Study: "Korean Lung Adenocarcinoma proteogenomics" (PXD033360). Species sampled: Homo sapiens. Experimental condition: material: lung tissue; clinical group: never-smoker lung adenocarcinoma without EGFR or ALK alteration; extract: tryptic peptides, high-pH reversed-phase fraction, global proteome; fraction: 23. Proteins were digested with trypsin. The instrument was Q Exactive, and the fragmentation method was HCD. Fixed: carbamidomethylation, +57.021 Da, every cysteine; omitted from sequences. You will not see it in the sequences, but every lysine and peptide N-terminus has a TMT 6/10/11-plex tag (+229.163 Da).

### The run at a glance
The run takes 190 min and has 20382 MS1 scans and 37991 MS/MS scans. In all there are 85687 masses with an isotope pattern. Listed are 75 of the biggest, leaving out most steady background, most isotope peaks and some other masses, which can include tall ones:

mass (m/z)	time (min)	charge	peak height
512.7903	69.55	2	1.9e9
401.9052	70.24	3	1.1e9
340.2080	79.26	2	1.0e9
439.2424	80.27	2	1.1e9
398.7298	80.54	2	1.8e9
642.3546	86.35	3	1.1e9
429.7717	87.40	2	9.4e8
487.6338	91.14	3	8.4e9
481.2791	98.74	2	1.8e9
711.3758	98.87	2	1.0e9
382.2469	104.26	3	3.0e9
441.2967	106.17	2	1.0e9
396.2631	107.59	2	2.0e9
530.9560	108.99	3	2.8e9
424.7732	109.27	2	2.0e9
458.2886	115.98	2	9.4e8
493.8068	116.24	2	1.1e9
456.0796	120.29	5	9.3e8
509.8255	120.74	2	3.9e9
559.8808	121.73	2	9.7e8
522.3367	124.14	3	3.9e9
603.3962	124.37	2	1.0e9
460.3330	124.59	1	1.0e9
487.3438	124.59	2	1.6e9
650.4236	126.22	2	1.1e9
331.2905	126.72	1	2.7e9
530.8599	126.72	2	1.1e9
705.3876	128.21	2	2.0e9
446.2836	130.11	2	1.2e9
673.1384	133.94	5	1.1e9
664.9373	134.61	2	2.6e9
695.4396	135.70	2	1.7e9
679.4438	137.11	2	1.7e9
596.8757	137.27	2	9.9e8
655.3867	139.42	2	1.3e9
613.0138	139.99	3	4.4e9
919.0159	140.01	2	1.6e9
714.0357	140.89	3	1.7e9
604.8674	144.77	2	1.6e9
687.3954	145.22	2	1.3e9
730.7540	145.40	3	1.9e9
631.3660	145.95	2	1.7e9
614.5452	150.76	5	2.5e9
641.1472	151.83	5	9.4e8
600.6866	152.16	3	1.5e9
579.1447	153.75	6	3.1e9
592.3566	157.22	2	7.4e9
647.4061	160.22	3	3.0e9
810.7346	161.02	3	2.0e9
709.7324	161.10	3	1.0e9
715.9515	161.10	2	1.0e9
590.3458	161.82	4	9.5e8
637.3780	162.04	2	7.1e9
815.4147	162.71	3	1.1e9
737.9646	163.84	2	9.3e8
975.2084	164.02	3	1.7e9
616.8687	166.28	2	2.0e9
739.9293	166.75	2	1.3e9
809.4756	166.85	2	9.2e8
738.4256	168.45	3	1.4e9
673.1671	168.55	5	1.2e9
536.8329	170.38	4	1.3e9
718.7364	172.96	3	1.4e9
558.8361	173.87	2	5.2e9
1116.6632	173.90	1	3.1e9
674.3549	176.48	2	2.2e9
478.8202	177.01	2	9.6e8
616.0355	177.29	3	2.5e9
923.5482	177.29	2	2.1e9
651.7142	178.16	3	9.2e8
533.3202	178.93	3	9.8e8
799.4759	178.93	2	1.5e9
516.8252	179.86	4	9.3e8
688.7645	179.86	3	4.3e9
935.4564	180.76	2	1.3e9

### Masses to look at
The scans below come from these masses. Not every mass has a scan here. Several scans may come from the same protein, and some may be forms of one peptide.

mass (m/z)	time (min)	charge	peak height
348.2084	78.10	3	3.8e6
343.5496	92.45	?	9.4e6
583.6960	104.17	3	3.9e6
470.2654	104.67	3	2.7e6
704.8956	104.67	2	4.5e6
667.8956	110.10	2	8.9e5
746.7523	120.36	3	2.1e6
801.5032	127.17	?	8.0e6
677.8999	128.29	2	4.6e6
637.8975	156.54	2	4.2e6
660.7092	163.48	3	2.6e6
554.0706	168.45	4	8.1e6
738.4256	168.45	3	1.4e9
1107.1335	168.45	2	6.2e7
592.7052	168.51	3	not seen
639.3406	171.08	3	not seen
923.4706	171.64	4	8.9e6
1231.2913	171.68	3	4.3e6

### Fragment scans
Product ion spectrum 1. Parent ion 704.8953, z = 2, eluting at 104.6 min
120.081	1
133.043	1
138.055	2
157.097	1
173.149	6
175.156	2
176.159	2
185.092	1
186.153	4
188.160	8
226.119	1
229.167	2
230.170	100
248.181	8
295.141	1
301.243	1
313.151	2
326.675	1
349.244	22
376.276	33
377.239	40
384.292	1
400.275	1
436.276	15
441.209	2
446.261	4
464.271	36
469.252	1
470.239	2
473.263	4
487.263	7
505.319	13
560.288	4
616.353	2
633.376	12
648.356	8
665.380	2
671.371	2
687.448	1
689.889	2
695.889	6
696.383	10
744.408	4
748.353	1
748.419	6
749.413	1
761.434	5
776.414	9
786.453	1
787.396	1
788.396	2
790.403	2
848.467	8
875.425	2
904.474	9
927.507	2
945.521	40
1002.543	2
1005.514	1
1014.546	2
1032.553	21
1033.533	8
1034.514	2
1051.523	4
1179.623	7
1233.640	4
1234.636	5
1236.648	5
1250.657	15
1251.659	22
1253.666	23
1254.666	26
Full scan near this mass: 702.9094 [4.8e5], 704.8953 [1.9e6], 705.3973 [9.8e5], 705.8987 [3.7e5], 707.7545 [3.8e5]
Likeliest peptide: FSPSQQEK (0.99)
Source protein: GTPase-activating protein and VPS9 domain-containing protein 1 (GAPVD1, Q14C86)
Fragment annotation:
120.081  Imm-F
157.097  SP-CO internal
185.092  SP internal
230.170  intact tag
295.141  PSQ-H2O internal
313.151  PSQ internal
349.244  a1
376.276  y1
377.239  b1
436.276  a2
441.209  PSQQ internal
446.261  b2-H2O
464.271  b2
473.263  y6²⁺
505.319  y2
616.353  y3-NH3
633.376  y3
648.356  b4
695.889  parent-H2O²⁺
696.383  parent-NH3²⁺
744.408  y4-NH3
748.419  a5
761.434  y4
776.414  b5
848.467  y5
904.474  b6
927.507  y6-H2O
945.521  y6
1014.546  y7-H2O
1032.553  y7

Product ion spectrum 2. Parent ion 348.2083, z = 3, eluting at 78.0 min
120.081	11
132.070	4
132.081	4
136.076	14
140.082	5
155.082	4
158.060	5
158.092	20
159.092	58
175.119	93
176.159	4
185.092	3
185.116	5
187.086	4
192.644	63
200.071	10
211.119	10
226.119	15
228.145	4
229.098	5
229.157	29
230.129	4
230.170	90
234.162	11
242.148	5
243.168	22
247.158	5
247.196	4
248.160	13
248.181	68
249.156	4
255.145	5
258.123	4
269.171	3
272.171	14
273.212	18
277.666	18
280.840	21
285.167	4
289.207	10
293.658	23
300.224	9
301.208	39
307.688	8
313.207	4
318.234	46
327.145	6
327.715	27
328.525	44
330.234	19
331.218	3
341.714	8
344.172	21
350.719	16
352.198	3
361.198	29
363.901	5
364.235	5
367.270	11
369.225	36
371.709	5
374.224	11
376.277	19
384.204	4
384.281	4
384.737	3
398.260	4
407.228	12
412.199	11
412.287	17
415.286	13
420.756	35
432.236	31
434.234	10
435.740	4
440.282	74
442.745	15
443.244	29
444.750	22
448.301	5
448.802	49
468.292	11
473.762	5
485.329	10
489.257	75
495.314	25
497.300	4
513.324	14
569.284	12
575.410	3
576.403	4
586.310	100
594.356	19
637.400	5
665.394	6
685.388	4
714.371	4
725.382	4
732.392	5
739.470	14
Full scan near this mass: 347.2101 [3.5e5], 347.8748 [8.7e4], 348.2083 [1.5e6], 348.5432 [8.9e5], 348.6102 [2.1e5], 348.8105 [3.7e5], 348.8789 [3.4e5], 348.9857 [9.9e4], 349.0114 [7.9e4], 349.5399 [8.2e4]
Likeliest peptide: ARPGAWR (0.99)
Source protein: Large ribosomal subunit protein uL29m (MRPL47, Q9HD33)
Fragment annotation:
158.092  y1-NH3
159.092  Imm-W
175.119  y1
226.119  PGA internal
229.157  b2²⁺
230.170  intact tag
269.171  b3-NH3²⁺
273.212  a1
293.658  y5²⁺
301.208  b1
341.714  b5²⁺
344.172  y2-NH3
361.198  y2
371.709  y6²⁺
412.199  PGAW internal
432.236  y3
440.282  b2-NH3
489.257  y4
569.284  y5-NH3
586.310  y5
594.356  b4-NH3
665.394  b5-NH3
725.382  y6-NH3

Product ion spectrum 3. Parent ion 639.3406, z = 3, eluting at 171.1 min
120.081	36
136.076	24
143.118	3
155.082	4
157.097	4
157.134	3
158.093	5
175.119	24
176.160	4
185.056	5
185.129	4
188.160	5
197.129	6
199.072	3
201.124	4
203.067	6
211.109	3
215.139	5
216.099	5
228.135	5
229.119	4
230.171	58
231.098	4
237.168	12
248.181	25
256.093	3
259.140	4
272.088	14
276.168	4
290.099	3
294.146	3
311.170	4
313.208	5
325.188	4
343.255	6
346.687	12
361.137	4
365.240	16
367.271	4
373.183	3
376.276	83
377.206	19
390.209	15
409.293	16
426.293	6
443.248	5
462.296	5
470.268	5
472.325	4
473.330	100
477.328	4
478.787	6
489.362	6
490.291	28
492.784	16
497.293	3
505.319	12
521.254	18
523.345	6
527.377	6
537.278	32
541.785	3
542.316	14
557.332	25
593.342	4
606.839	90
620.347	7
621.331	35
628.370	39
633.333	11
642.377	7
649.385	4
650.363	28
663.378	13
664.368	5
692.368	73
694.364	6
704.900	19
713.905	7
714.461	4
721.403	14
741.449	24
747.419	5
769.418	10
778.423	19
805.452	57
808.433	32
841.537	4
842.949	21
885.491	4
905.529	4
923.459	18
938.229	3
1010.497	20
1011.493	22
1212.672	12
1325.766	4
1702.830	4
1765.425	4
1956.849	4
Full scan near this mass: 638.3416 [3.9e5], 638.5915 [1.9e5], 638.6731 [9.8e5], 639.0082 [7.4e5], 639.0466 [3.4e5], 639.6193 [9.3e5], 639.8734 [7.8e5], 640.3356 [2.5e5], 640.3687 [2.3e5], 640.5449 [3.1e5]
Likeliest peptide: M[Oxidation]IMALVSDSALFNTR at M+2 (0.99)
Source protein: Cytosolic phospholipase A2 (PLA2G4A, P47712)
Fragment annotation:
120.081  Imm-F
158.093  y1-NH3
175.119  y1
230.171  intact tag
259.140  y2-NH3
272.088  SDS-H2O internal
276.168  y2
290.099  SDS internal
361.137  SDSA internal
373.183  y3-NH3
377.206  b1
390.209  y3
426.293  b2-CH4SO
462.296  a2
490.291  b2
537.278  y4
557.332  b3-CH4SO
593.342  a3
621.331  b3
628.370  b4-CH4SO
633.333  y5-NH3
650.363  y5
692.368  b4
721.403  y6
741.449  b5-CH4SO
805.452  b5
808.433  y7
923.459  y8
1010.497  y9
1011.493  y9 13C

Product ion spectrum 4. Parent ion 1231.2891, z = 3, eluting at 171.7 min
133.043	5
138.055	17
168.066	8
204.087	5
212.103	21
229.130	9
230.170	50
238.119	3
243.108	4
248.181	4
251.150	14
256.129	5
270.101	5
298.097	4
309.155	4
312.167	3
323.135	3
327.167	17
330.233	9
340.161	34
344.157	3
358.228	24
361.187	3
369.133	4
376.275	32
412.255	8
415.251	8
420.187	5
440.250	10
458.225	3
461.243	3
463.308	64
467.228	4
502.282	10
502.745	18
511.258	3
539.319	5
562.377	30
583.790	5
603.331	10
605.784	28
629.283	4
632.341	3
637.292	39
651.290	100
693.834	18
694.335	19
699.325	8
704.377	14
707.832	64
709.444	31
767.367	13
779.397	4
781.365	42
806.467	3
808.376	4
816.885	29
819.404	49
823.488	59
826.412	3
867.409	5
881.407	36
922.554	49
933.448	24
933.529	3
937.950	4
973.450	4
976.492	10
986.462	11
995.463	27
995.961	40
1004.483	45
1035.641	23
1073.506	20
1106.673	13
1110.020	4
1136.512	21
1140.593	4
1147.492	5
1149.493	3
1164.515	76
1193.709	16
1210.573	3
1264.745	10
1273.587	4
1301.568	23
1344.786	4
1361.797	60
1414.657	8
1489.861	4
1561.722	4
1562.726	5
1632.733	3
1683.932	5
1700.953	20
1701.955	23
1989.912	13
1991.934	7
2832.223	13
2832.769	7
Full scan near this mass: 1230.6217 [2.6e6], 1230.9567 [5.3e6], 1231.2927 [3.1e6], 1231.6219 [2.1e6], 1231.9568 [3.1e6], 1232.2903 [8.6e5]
Likeliest peptide: QGSTTDNACHLFAELDPNQPASAIVNFVSK at M+2 (0.60); else QGSTTDNACHLFAELDPN[Deamidated]QPASAIVNFVSK at M+1 (0.35)
The 1 Da shift has two readings: isotope or deamidation.
Source protein: Tensin-1 (TNS1, Q9HBL0)
Fragment annotation for the leading candidate:
133.043  Imm-C(cam)
212.103  PN internal
230.170  intact tag
238.119  PAS-H2O internal
243.108  NQ internal
251.150  HL internal
256.129  PAS internal
270.101  CH-CO internal
298.097  CH internal
327.167  PASA internal
330.233  a1
340.161  PNQ internal
358.228  b1
361.187  VNF internal
369.133  ACH internal
376.275  y1
415.251  b2
440.250  PASAI internal
461.243  LFAE internal
463.308  y2
502.282  b3
539.319  PASAIV internal
562.377  y3
603.331  b4
651.290  b10²⁺
699.325  b11-NH3²⁺
704.377  b5
707.832  b11²⁺
709.444  y4
781.365  b12²⁺
806.467  y5-NH3
808.376  b13-NH3²⁺
816.885  b13²⁺
819.404  b6
823.488  y5
881.407  b14²⁺
922.554  y6
933.448  b7
937.950  b15²⁺
976.492  a8
995.463  b16²⁺
995.961  b16²⁺ 13C
1004.483  b8
1035.641  y7
1106.673  y8
1147.492  b9-NH3
1164.515  b9
1193.709  y9
1264.745  y10
1273.587  a10
1301.568  b10
1361.797  y11
1414.657  b11
1489.861  y12
1561.722  b12
1562.726  b12 13C
1683.932  y14-NH3
1700.953  y14
1701.955  y14 13C
1989.912  b16

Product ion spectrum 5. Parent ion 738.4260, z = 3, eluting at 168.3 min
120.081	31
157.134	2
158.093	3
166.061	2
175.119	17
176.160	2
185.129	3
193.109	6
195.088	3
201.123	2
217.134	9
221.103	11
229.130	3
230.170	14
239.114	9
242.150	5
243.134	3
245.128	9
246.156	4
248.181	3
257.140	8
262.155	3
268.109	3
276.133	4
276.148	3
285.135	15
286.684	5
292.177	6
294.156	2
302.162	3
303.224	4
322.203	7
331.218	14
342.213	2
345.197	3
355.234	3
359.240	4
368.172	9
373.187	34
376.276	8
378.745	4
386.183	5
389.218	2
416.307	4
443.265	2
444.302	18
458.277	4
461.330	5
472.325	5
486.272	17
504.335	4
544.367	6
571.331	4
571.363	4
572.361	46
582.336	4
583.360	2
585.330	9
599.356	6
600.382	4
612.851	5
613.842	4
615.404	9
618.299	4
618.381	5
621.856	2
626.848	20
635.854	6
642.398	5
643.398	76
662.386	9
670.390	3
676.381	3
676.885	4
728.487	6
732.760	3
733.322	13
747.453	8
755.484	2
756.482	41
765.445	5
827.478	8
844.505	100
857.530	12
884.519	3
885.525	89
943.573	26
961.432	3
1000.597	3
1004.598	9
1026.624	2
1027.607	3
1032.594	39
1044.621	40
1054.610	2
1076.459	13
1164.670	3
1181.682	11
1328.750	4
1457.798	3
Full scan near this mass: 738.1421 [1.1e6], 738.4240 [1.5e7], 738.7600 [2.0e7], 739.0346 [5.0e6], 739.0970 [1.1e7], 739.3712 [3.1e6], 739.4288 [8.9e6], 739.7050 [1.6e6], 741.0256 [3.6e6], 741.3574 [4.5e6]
Likeliest peptide: TLQALEFHTVPFQLLAR (0.99)
Source protein: Galectin-3-binding protein (LGALS3BP, Q08380)
Fragment annotation:
120.081  Imm-F
157.134  AL-CO internal
158.093  y1-NH3
175.119  y1
185.129  AL internal
201.123  TV internal
217.134  PF-CO internal
221.103  HT-H2O internal
229.130  y2-NH3
230.170  intact tag
239.114  HT internal
242.150  LQ internal
243.134  LE internal
245.128  PF internal
246.156  y2
257.140  FH-CO internal
276.133  FQ internal
285.135  FH internal
303.224  a1
331.218  b1
342.213  y3-NH3
355.234  QLL internal
359.240  y3
368.172  FHT-H2O internal
373.187  PFQ internal
386.183  FHT internal
389.218  FQL internal
416.307  a2
444.302  b2
472.325  y4
486.272  PFQL internal
544.367  a3
572.361  b3
582.336  y10-H2O²⁺
583.360  y5-NH3
585.330  b8²⁺
599.356  PFQLL internal
600.382  y5
615.404  a4
626.848  b9-H2O²⁺
635.854  b9²⁺
643.398  b4
670.390  PFQLLA internal
676.381  b10-H2O²⁺
728.487  a5
747.453  y6
756.482  b5
827.478  y7-NH3
844.505  y7
857.530  a6
885.525  b6
943.573  y8
1004.598  a7
1032.594  b7
1044.621  y9
1181.682  y10
1328.750  y11
1457.798  y12

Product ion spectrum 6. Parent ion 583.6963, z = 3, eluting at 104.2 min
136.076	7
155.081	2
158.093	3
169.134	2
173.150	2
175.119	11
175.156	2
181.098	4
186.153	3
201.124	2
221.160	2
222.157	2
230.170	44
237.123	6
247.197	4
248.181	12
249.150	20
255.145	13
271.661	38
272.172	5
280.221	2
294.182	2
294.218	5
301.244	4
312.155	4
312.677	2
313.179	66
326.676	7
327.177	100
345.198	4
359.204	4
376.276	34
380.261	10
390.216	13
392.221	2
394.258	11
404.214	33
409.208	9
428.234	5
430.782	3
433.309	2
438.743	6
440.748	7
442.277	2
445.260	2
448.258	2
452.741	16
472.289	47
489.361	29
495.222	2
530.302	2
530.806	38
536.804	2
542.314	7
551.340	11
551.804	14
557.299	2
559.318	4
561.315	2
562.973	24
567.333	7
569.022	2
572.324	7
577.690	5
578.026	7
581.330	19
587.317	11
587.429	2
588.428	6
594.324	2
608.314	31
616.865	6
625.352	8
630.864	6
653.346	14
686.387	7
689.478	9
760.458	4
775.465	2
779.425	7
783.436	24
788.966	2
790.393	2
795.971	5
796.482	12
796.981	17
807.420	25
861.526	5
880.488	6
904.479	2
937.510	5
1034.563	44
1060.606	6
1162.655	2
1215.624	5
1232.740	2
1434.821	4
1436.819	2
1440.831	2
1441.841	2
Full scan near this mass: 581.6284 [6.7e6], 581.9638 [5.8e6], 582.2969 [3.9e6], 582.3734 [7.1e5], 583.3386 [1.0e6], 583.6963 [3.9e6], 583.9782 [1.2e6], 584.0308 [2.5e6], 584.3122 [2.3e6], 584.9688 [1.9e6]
Likeliest peptide: KAETGDTVLK (0.99)
Source protein: Vascular cell adhesion protein 1 (VCAM1, P19320)
Fragment annotation:
230.170  intact tag
294.218  b1²⁺
376.276  y1
394.258  b3²⁺
489.361  y2
530.806  b6²⁺
572.324  b7-H2O²⁺
577.690  parent-H2O³⁺
578.026  parent-NH3³⁺
581.330  b7²⁺
587.429  b1
588.428  y3
630.864  b8²⁺
689.478  y4
861.526  y6
1060.606  b6
1162.655  y9

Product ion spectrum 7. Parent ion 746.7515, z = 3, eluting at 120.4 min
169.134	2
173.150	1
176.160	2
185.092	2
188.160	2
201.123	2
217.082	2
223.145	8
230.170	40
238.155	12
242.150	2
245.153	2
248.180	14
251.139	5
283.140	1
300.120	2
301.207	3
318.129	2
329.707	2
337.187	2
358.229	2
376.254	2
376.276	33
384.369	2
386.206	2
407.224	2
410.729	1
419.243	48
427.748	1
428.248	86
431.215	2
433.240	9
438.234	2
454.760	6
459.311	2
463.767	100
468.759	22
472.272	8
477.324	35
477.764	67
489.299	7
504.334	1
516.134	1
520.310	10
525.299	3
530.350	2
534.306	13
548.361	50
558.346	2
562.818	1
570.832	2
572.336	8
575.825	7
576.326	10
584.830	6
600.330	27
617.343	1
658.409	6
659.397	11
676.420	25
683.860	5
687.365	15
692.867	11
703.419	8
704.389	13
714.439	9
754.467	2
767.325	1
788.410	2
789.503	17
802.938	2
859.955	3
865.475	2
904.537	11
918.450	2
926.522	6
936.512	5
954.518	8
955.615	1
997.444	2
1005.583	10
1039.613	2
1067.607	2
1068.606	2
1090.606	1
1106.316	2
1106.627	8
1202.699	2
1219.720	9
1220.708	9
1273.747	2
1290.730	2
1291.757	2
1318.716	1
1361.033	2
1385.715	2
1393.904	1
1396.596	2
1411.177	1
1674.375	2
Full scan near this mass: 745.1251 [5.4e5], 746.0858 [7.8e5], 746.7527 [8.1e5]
Likeliest peptide: AGNQSM[Oxidation]IALTTDLQATK at M+1 (0.90)
Source protein: Nesprin-2 (SYNE2, Q8WXH0)
Fragment annotation:
230.170  intact tag
300.120  TTD-H2O internal
301.207  b1
318.129  TTD internal
329.707  y4-H2O²⁺
358.229  b2
376.276  y1
431.215  LTTD internal
459.311  y2-H2O
472.272  b3
477.324  y2
530.350  y3-H2O
548.361  y3
572.336  a4
600.330  b4
658.409  y4-H2O
659.397  y4-NH3
676.420  y4
687.365  b5
789.503  y5
904.537  y6
954.518  b8-CH4SO
1005.583  y7
1067.607  b9-CH4SO
1068.606  b9-CH4SO 13C
1106.627  y8
1219.720  y9

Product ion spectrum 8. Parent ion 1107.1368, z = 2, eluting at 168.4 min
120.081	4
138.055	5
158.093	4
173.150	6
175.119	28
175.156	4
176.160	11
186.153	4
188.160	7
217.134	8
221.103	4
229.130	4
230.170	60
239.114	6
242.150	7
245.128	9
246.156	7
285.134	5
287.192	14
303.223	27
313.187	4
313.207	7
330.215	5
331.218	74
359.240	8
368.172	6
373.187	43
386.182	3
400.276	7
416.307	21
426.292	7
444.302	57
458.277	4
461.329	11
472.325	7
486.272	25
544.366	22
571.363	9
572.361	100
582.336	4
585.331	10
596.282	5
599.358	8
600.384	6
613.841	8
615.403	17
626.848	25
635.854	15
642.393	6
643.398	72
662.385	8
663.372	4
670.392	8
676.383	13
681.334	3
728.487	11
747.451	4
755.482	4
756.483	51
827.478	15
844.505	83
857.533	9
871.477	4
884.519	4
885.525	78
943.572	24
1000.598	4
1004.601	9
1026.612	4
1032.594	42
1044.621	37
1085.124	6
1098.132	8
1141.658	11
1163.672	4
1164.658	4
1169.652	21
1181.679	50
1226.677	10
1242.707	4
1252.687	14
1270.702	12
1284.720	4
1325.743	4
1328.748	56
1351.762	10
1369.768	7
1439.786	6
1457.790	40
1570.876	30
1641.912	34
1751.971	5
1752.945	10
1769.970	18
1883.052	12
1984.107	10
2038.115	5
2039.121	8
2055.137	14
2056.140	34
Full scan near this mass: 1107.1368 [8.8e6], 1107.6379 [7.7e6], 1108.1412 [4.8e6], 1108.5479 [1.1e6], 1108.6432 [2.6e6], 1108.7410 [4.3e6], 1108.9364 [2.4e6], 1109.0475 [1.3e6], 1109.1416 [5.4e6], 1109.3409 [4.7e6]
Same neutral mass as scan 5, in a different charge state and at about the same time. Recurring here: scan 5's y5, y6, y7, y8, y9, y10, y11 and y12.
Likeliest peptide: TLQALEFHTVPFQLLAR (0.99)
Source protein: Galectin-3-binding protein (LGALS3BP, Q08380)
Fragment annotation:
120.081  Imm-F
158.093  y1-NH3
175.119  y1
217.134  PF-CO internal
221.103  HT-H2O internal
229.130  y2-NH3
230.170  intact tag
239.114  HT internal
242.150  LQ internal
245.128  PF internal
246.156  y2
285.134  FH internal
303.223  a1
313.187  LQA internal
331.218  b1
359.240  y3
368.172  FHT-H2O internal
373.187  PFQ internal
386.182  FHT internal
416.307  a2
426.292  b2-H2O
444.302  b2
472.325  y4
486.272  PFQL internal
544.366  a3
572.361  b3
582.336  y10-H2O²⁺
585.331  b8²⁺
599.358  PFQLL internal
600.384  y5
615.403  a4
626.848  b9-H2O²⁺
635.854  b9²⁺
643.398  b4
670.392  PFQLLA internal
676.383  b10-H2O²⁺
728.487  a5
747.451  y6
756.483  b5
827.478  y7-NH3
844.505  y7
857.533  a6
871.477  b13²⁺
885.525  b6
943.572  y8
1004.601  a7
1026.612  y9-H2O
1032.594  b7
1044.621  y9
1098.132  parent-H2O²⁺
1141.658  a8
1163.672  y10-H2O
1164.658  y10-NH3
1169.652  b8
1181.679  y10
1242.707  a9
1252.687  b9-H2O
1270.702  b9
1328.748  y11
1351.762  b10-H2O
1369.768  b10
1439.786  y12-H2O
1457.790  y12
1570.876  y13
1641.912  y14
1751.971  y15-H2O
1752.945  y15-NH3
1769.970  y15
1883.052  y16

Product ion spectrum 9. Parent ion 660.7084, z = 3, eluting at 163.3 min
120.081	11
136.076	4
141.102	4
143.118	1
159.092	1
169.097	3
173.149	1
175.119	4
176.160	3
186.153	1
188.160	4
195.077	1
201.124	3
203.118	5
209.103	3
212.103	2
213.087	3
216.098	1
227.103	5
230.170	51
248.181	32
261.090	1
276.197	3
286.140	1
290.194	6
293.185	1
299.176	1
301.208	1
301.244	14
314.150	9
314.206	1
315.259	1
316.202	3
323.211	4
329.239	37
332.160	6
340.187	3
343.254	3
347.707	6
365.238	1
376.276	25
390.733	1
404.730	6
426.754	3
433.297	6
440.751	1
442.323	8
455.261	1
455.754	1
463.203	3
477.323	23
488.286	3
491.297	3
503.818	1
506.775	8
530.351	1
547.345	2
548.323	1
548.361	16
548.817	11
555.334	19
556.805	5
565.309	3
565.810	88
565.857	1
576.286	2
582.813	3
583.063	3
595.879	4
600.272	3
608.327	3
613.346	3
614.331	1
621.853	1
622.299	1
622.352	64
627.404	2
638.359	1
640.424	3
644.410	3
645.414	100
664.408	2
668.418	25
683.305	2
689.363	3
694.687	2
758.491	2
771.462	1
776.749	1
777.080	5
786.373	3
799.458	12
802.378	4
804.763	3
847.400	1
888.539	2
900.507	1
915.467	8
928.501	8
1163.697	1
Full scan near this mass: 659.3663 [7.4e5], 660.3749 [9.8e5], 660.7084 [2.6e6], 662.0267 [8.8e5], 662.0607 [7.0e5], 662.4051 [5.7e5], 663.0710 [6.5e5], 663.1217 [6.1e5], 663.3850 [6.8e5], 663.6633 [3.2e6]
Likeliest peptide: VPELMEM[Oxidation]FLPATK (0.90)
Source protein: AP-1 complex subunit gamma-1 (AP1G1, O43747)
Fragment annotation:
120.081  Imm-F
230.170  intact tag
301.244  a1
314.206  y4-H2O²⁺
323.211  y4²⁺
329.239  b1
340.187  PEL internal
376.276  y1
477.323  y2
530.351  y3-H2O
548.361  y3
555.334  b3
582.813  y8-NH3²⁺
600.272  PELME internal
627.404  y4-H2O
640.424  a4
645.414  y4
668.418  b4
758.491  y5
771.462  a5
799.458  b5
888.539  y6-NH3
900.507  a6
928.501  b6

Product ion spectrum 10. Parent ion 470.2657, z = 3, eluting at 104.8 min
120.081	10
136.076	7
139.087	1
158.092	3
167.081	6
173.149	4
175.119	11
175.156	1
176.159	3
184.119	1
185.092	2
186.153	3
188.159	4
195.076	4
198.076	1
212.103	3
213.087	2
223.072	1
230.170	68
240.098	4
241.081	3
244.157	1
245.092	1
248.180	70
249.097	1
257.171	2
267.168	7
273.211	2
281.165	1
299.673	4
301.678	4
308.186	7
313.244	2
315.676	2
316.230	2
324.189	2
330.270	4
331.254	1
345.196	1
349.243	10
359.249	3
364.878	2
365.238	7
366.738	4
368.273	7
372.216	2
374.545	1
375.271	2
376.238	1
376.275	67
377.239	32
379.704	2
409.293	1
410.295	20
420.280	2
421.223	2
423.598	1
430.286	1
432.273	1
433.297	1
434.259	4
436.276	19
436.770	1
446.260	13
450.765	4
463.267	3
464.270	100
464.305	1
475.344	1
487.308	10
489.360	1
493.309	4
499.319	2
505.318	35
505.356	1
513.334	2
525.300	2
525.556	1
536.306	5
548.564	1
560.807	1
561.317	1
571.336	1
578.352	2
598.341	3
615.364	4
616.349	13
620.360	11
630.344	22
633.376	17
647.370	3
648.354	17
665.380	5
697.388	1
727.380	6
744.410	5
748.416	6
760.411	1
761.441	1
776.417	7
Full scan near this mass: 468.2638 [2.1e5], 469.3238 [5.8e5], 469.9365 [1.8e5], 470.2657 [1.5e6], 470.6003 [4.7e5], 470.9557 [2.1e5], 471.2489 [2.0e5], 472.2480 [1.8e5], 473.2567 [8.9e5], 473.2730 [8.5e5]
Same neutral mass as scan 1, at another charge and at about the same time. Recurring here: that scan's b1, b2, b4, b5, y1, y2, y3 and y4.
Likeliest peptide: FSPSQQEK (0.99)
Source protein: GTPase-activating protein and VPS9 domain-containing protein 1 (GAPVD1, Q14C86)
Fragment annotation:
120.081  Imm-F
167.081  SP-H2O internal
185.092  SP internal
230.170  intact tag
244.157  y2-H2O²⁺
308.186  y3-H2O²⁺
349.243  a1
359.249  y1-NH3
372.216  y4-H2O²⁺
376.275  y1
377.239  b1
436.276  a2
446.260  b2-H2O
464.270  b2
487.308  y2-H2O
505.318  y2
615.364  y3-H2O
616.349  y3-NH3
620.360  a4
630.344  b4-H2O
633.376  y3
648.354  b4
744.410  y4-NH3
748.416  a5
761.441  y4
776.417  b5

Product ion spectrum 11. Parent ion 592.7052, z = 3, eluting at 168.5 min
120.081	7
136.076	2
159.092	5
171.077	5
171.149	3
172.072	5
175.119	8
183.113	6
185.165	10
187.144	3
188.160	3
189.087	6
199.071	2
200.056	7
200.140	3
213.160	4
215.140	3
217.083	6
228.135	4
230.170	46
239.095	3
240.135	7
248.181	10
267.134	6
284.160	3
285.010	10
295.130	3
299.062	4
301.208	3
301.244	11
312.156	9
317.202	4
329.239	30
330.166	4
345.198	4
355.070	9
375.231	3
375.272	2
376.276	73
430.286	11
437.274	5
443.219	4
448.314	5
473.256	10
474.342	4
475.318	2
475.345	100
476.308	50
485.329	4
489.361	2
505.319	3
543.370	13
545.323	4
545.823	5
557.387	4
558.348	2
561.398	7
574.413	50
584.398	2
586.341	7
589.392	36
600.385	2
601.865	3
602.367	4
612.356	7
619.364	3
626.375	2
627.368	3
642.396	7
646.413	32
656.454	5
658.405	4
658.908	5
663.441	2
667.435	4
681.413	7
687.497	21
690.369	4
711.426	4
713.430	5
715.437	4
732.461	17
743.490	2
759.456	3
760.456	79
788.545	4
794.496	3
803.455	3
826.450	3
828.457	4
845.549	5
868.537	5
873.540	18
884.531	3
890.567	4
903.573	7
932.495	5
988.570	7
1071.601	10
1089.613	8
Likeliest peptide: VFIGNLN[Deamidated]TLVVK (0.99)
Source protein: Heterogeneous nuclear ribonucleoprotein C-like 1 (HNRNPCL1, O60812) (or a close relative)
Fragment annotation:
120.081  Imm-F
172.072  GN internal
185.165  LV-CO internal
187.144  TL-CO internal
189.087  N[Deamidated]T-CO internal
199.071  N[Deamidated]T-H2O internal
200.140  NL-CO internal
213.160  LV internal
215.140  TL internal
217.083  N[Deamidated]T internal
228.135  NL internal
230.170  intact tag
301.244  a1
312.156  LN[Deamidated]T-H2O internal
329.239  b1
330.166  LN[Deamidated]T internal
376.276  y1
448.314  a2
475.345  y2
476.308  b2
557.387  y3-NH3
561.398  a3
574.413  y3
589.392  b3
642.396  y10-NH3²⁺
646.413  b4
687.497  y4
715.437  y11-H2O²⁺
732.461  a5
760.456  b5
788.545  y5
845.549  a6
873.540  b6
903.573  y6
988.570  b7
1071.601  b8-H2O
1089.613  b8

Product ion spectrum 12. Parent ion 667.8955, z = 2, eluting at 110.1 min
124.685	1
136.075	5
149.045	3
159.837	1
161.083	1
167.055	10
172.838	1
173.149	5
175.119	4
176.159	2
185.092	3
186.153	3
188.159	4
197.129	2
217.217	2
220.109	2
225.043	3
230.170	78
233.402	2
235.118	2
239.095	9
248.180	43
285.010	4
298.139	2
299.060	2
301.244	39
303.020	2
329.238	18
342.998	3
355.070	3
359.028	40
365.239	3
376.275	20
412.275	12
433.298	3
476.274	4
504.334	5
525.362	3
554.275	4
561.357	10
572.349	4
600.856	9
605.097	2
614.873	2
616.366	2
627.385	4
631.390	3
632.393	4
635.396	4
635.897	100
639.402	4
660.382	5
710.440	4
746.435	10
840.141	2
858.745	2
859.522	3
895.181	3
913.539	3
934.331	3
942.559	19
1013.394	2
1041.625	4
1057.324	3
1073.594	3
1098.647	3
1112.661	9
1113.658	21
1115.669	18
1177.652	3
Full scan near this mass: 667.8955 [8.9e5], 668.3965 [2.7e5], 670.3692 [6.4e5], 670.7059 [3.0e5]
Likeliest peptide: VM[Oxidation]LNAGQK (0.99)
Source protein: Tensin-1 (TNS1, Q9HBL0)
Fragment annotation:
230.170  intact tag
301.244  a1
329.238  b1
376.275  y1
412.275  b2-CH4SO
476.274  b2
504.334  y2
525.362  b3-CH4SO
561.357  y3
632.393  y4
635.897  parent-CH4SO²⁺
639.402  b4-CH4SO
710.440  b5-CH4SO
746.435  y5
859.522  y6
942.559  y7-CH4SO

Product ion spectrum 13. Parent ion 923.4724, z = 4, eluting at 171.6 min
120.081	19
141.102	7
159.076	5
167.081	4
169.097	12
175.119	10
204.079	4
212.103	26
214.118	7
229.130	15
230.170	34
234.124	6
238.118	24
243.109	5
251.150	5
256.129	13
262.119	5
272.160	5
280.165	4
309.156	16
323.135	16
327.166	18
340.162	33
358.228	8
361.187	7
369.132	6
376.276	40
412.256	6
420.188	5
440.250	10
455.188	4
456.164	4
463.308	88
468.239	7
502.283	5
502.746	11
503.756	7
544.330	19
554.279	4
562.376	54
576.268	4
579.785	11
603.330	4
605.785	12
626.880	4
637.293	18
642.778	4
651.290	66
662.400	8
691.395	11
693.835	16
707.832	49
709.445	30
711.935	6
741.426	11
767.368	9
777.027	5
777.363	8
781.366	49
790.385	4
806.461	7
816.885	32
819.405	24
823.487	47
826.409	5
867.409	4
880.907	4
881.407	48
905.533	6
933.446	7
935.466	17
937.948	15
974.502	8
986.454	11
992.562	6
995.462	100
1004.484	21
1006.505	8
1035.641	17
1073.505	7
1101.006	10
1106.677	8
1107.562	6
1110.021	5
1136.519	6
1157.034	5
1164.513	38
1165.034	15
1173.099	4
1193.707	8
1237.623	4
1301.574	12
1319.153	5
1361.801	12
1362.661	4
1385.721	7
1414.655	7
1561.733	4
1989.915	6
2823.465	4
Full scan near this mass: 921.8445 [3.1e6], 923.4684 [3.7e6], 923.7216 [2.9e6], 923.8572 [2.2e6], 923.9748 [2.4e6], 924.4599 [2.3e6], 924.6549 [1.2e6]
Likeliest peptide: QGSTTDNACHLFAELDPNQPASAIVNFVSK at M+1 (0.99)
Source protein: Tensin-1 (TNS1, Q9HBL0)
Fragment annotation:
120.081  Imm-F
141.102  PA-CO internal
159.076  AS internal
169.097  PA internal
212.103  PN internal
214.118  VN internal
230.170  intact tag
234.124  NF-CO internal
238.118  PAS-H2O internal
243.109  NQ internal
251.150  HL internal
256.129  PAS internal
262.119  NF internal
272.160  SAI internal
327.166  PASA internal
340.162  PNQ internal
358.228  b1
361.187  VNF internal
369.132  ACH internal
376.276  y1
440.250  PASAI internal
455.188  DPNQ internal
463.308  y2
502.283  b3
562.376  y3
603.330  b4
642.778  b10-NH3²⁺
651.290  b10²⁺
707.832  b11²⁺
709.445  y4
781.366  b12²⁺
806.461  y5-NH3
816.885  b13²⁺
819.405  b6
823.487  y5
881.407  b14²⁺
905.533  y6-NH3
933.446  b7
937.948  b15²⁺
986.454  b16-H2O²⁺
995.462  b16²⁺
1004.484  b8
1035.641  y7
1101.006  b18²⁺
1106.677  y8
1136.519  a9
1164.513  b9
1165.034  b19²⁺
1193.707  y9
1301.574  b10
1361.801  y11
1414.655  b11
1561.733  b12
1989.915  b16

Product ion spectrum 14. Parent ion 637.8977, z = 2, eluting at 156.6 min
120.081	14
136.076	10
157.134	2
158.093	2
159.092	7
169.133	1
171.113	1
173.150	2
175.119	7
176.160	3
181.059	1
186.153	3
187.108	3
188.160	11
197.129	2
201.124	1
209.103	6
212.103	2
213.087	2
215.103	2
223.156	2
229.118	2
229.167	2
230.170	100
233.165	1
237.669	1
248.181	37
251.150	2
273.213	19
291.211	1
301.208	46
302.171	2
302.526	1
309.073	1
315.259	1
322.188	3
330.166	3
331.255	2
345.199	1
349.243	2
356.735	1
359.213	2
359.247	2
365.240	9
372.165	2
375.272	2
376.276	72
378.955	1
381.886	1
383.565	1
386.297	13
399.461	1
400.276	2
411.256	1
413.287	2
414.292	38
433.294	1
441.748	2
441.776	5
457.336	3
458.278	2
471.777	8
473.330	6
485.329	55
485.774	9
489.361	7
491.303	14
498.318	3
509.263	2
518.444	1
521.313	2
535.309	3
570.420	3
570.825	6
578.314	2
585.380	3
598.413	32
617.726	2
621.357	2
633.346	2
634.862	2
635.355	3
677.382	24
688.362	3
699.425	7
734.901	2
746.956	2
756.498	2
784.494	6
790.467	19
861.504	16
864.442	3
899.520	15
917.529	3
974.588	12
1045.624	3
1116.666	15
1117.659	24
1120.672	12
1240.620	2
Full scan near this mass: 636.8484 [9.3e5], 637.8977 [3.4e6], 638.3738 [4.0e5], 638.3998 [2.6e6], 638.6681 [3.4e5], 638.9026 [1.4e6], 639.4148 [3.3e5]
Likeliest peptide: ALALWDK (0.99)
Source protein: Nesprin-2 (SYNE2, Q8WXH0)
Fragment annotation:
159.092  Imm-W
230.170  intact tag
273.213  a1
301.208  b1
359.247  y1-NH3
376.276  y1
386.297  a2
414.292  b2
457.336  a3
485.329  b3
491.303  y2
570.420  a4
598.413  b4
677.382  y3
756.498  a5
784.494  b5
790.467  y4
861.504  y5
899.520  b6
974.588  y6

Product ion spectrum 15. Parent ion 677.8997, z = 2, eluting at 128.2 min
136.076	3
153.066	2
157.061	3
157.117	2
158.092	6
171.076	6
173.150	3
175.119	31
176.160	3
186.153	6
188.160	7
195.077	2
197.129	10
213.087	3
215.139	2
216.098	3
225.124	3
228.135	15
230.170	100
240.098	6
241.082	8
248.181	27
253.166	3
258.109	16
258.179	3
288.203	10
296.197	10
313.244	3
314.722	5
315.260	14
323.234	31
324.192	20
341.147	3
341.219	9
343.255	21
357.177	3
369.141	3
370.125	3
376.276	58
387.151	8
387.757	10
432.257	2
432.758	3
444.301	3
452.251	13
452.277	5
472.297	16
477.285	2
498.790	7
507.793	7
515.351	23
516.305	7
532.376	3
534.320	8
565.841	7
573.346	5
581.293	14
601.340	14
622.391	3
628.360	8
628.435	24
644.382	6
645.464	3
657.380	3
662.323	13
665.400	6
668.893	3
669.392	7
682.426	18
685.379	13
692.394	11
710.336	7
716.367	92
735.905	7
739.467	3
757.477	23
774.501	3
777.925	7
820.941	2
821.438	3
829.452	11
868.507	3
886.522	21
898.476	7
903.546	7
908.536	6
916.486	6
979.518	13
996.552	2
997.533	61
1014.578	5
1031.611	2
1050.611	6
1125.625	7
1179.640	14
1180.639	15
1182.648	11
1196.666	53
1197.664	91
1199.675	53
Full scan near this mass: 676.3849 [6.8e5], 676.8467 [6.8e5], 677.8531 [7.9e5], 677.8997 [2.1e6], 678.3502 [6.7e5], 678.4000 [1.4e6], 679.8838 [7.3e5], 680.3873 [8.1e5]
Likeliest peptide: no reliable match

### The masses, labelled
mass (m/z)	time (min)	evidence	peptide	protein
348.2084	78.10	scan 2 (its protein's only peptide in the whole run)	ARPGAWR	MRPL47 (rests on one peptide)
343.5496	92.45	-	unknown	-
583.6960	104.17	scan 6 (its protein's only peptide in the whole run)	KAETGDTVLK	VCAM1 (rests on one peptide)
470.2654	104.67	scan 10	FSPSQQEK	GAPVD1
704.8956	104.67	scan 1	FSPSQQEK	GAPVD1
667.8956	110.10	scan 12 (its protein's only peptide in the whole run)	VM[Oxidation]LNAGQK	TNS1 (rests on one peptide)
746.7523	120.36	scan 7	AGNQSM[Oxidation]IALTTDLQATK at M+1	SYNE2
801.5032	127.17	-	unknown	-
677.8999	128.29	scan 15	unknown	-
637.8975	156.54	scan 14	ALALWDK	SYNE2
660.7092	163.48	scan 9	VPELMEM[Oxidation]FLPATK	AP1G1
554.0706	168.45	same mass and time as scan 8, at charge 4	TLQALEFHTVPFQLLAR	LGALS3BP
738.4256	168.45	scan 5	TLQALEFHTVPFQLLAR	LGALS3BP
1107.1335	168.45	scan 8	TLQALEFHTVPFQLLAR	LGALS3BP
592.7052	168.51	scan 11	VFIGNLN[Deamidated]TLVVK	HNRNPCL1 (or a close relative)
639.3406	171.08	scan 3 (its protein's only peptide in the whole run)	M[Oxidation]IMALVSDSALFNTR at M+2	PLA2G4A (rests on one peptide)
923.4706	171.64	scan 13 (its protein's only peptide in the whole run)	QGSTTDNACHLFAELDPNQPASAIVNFVSK at M+1	TNS1 (rests on one peptide)
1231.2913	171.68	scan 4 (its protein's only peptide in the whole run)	QGSTTDNACHLFAELDPNQPASAIVNFVSK at M+2 (uncertain)	TNS1 (rests on one peptide)

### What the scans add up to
- Scans 4, 12 and 13: 2 peptides of Tensin-1 (TNS1, Q9HBL0). These scans cover residues 1801-1838 of its 1839 residues.
- Scans 7 and 14: 2 peptides of Nesprin-2 (SYNE2, Q8WXH0). These scans cover residues 1644-1650 and 2660-2676 of its 6885 residues.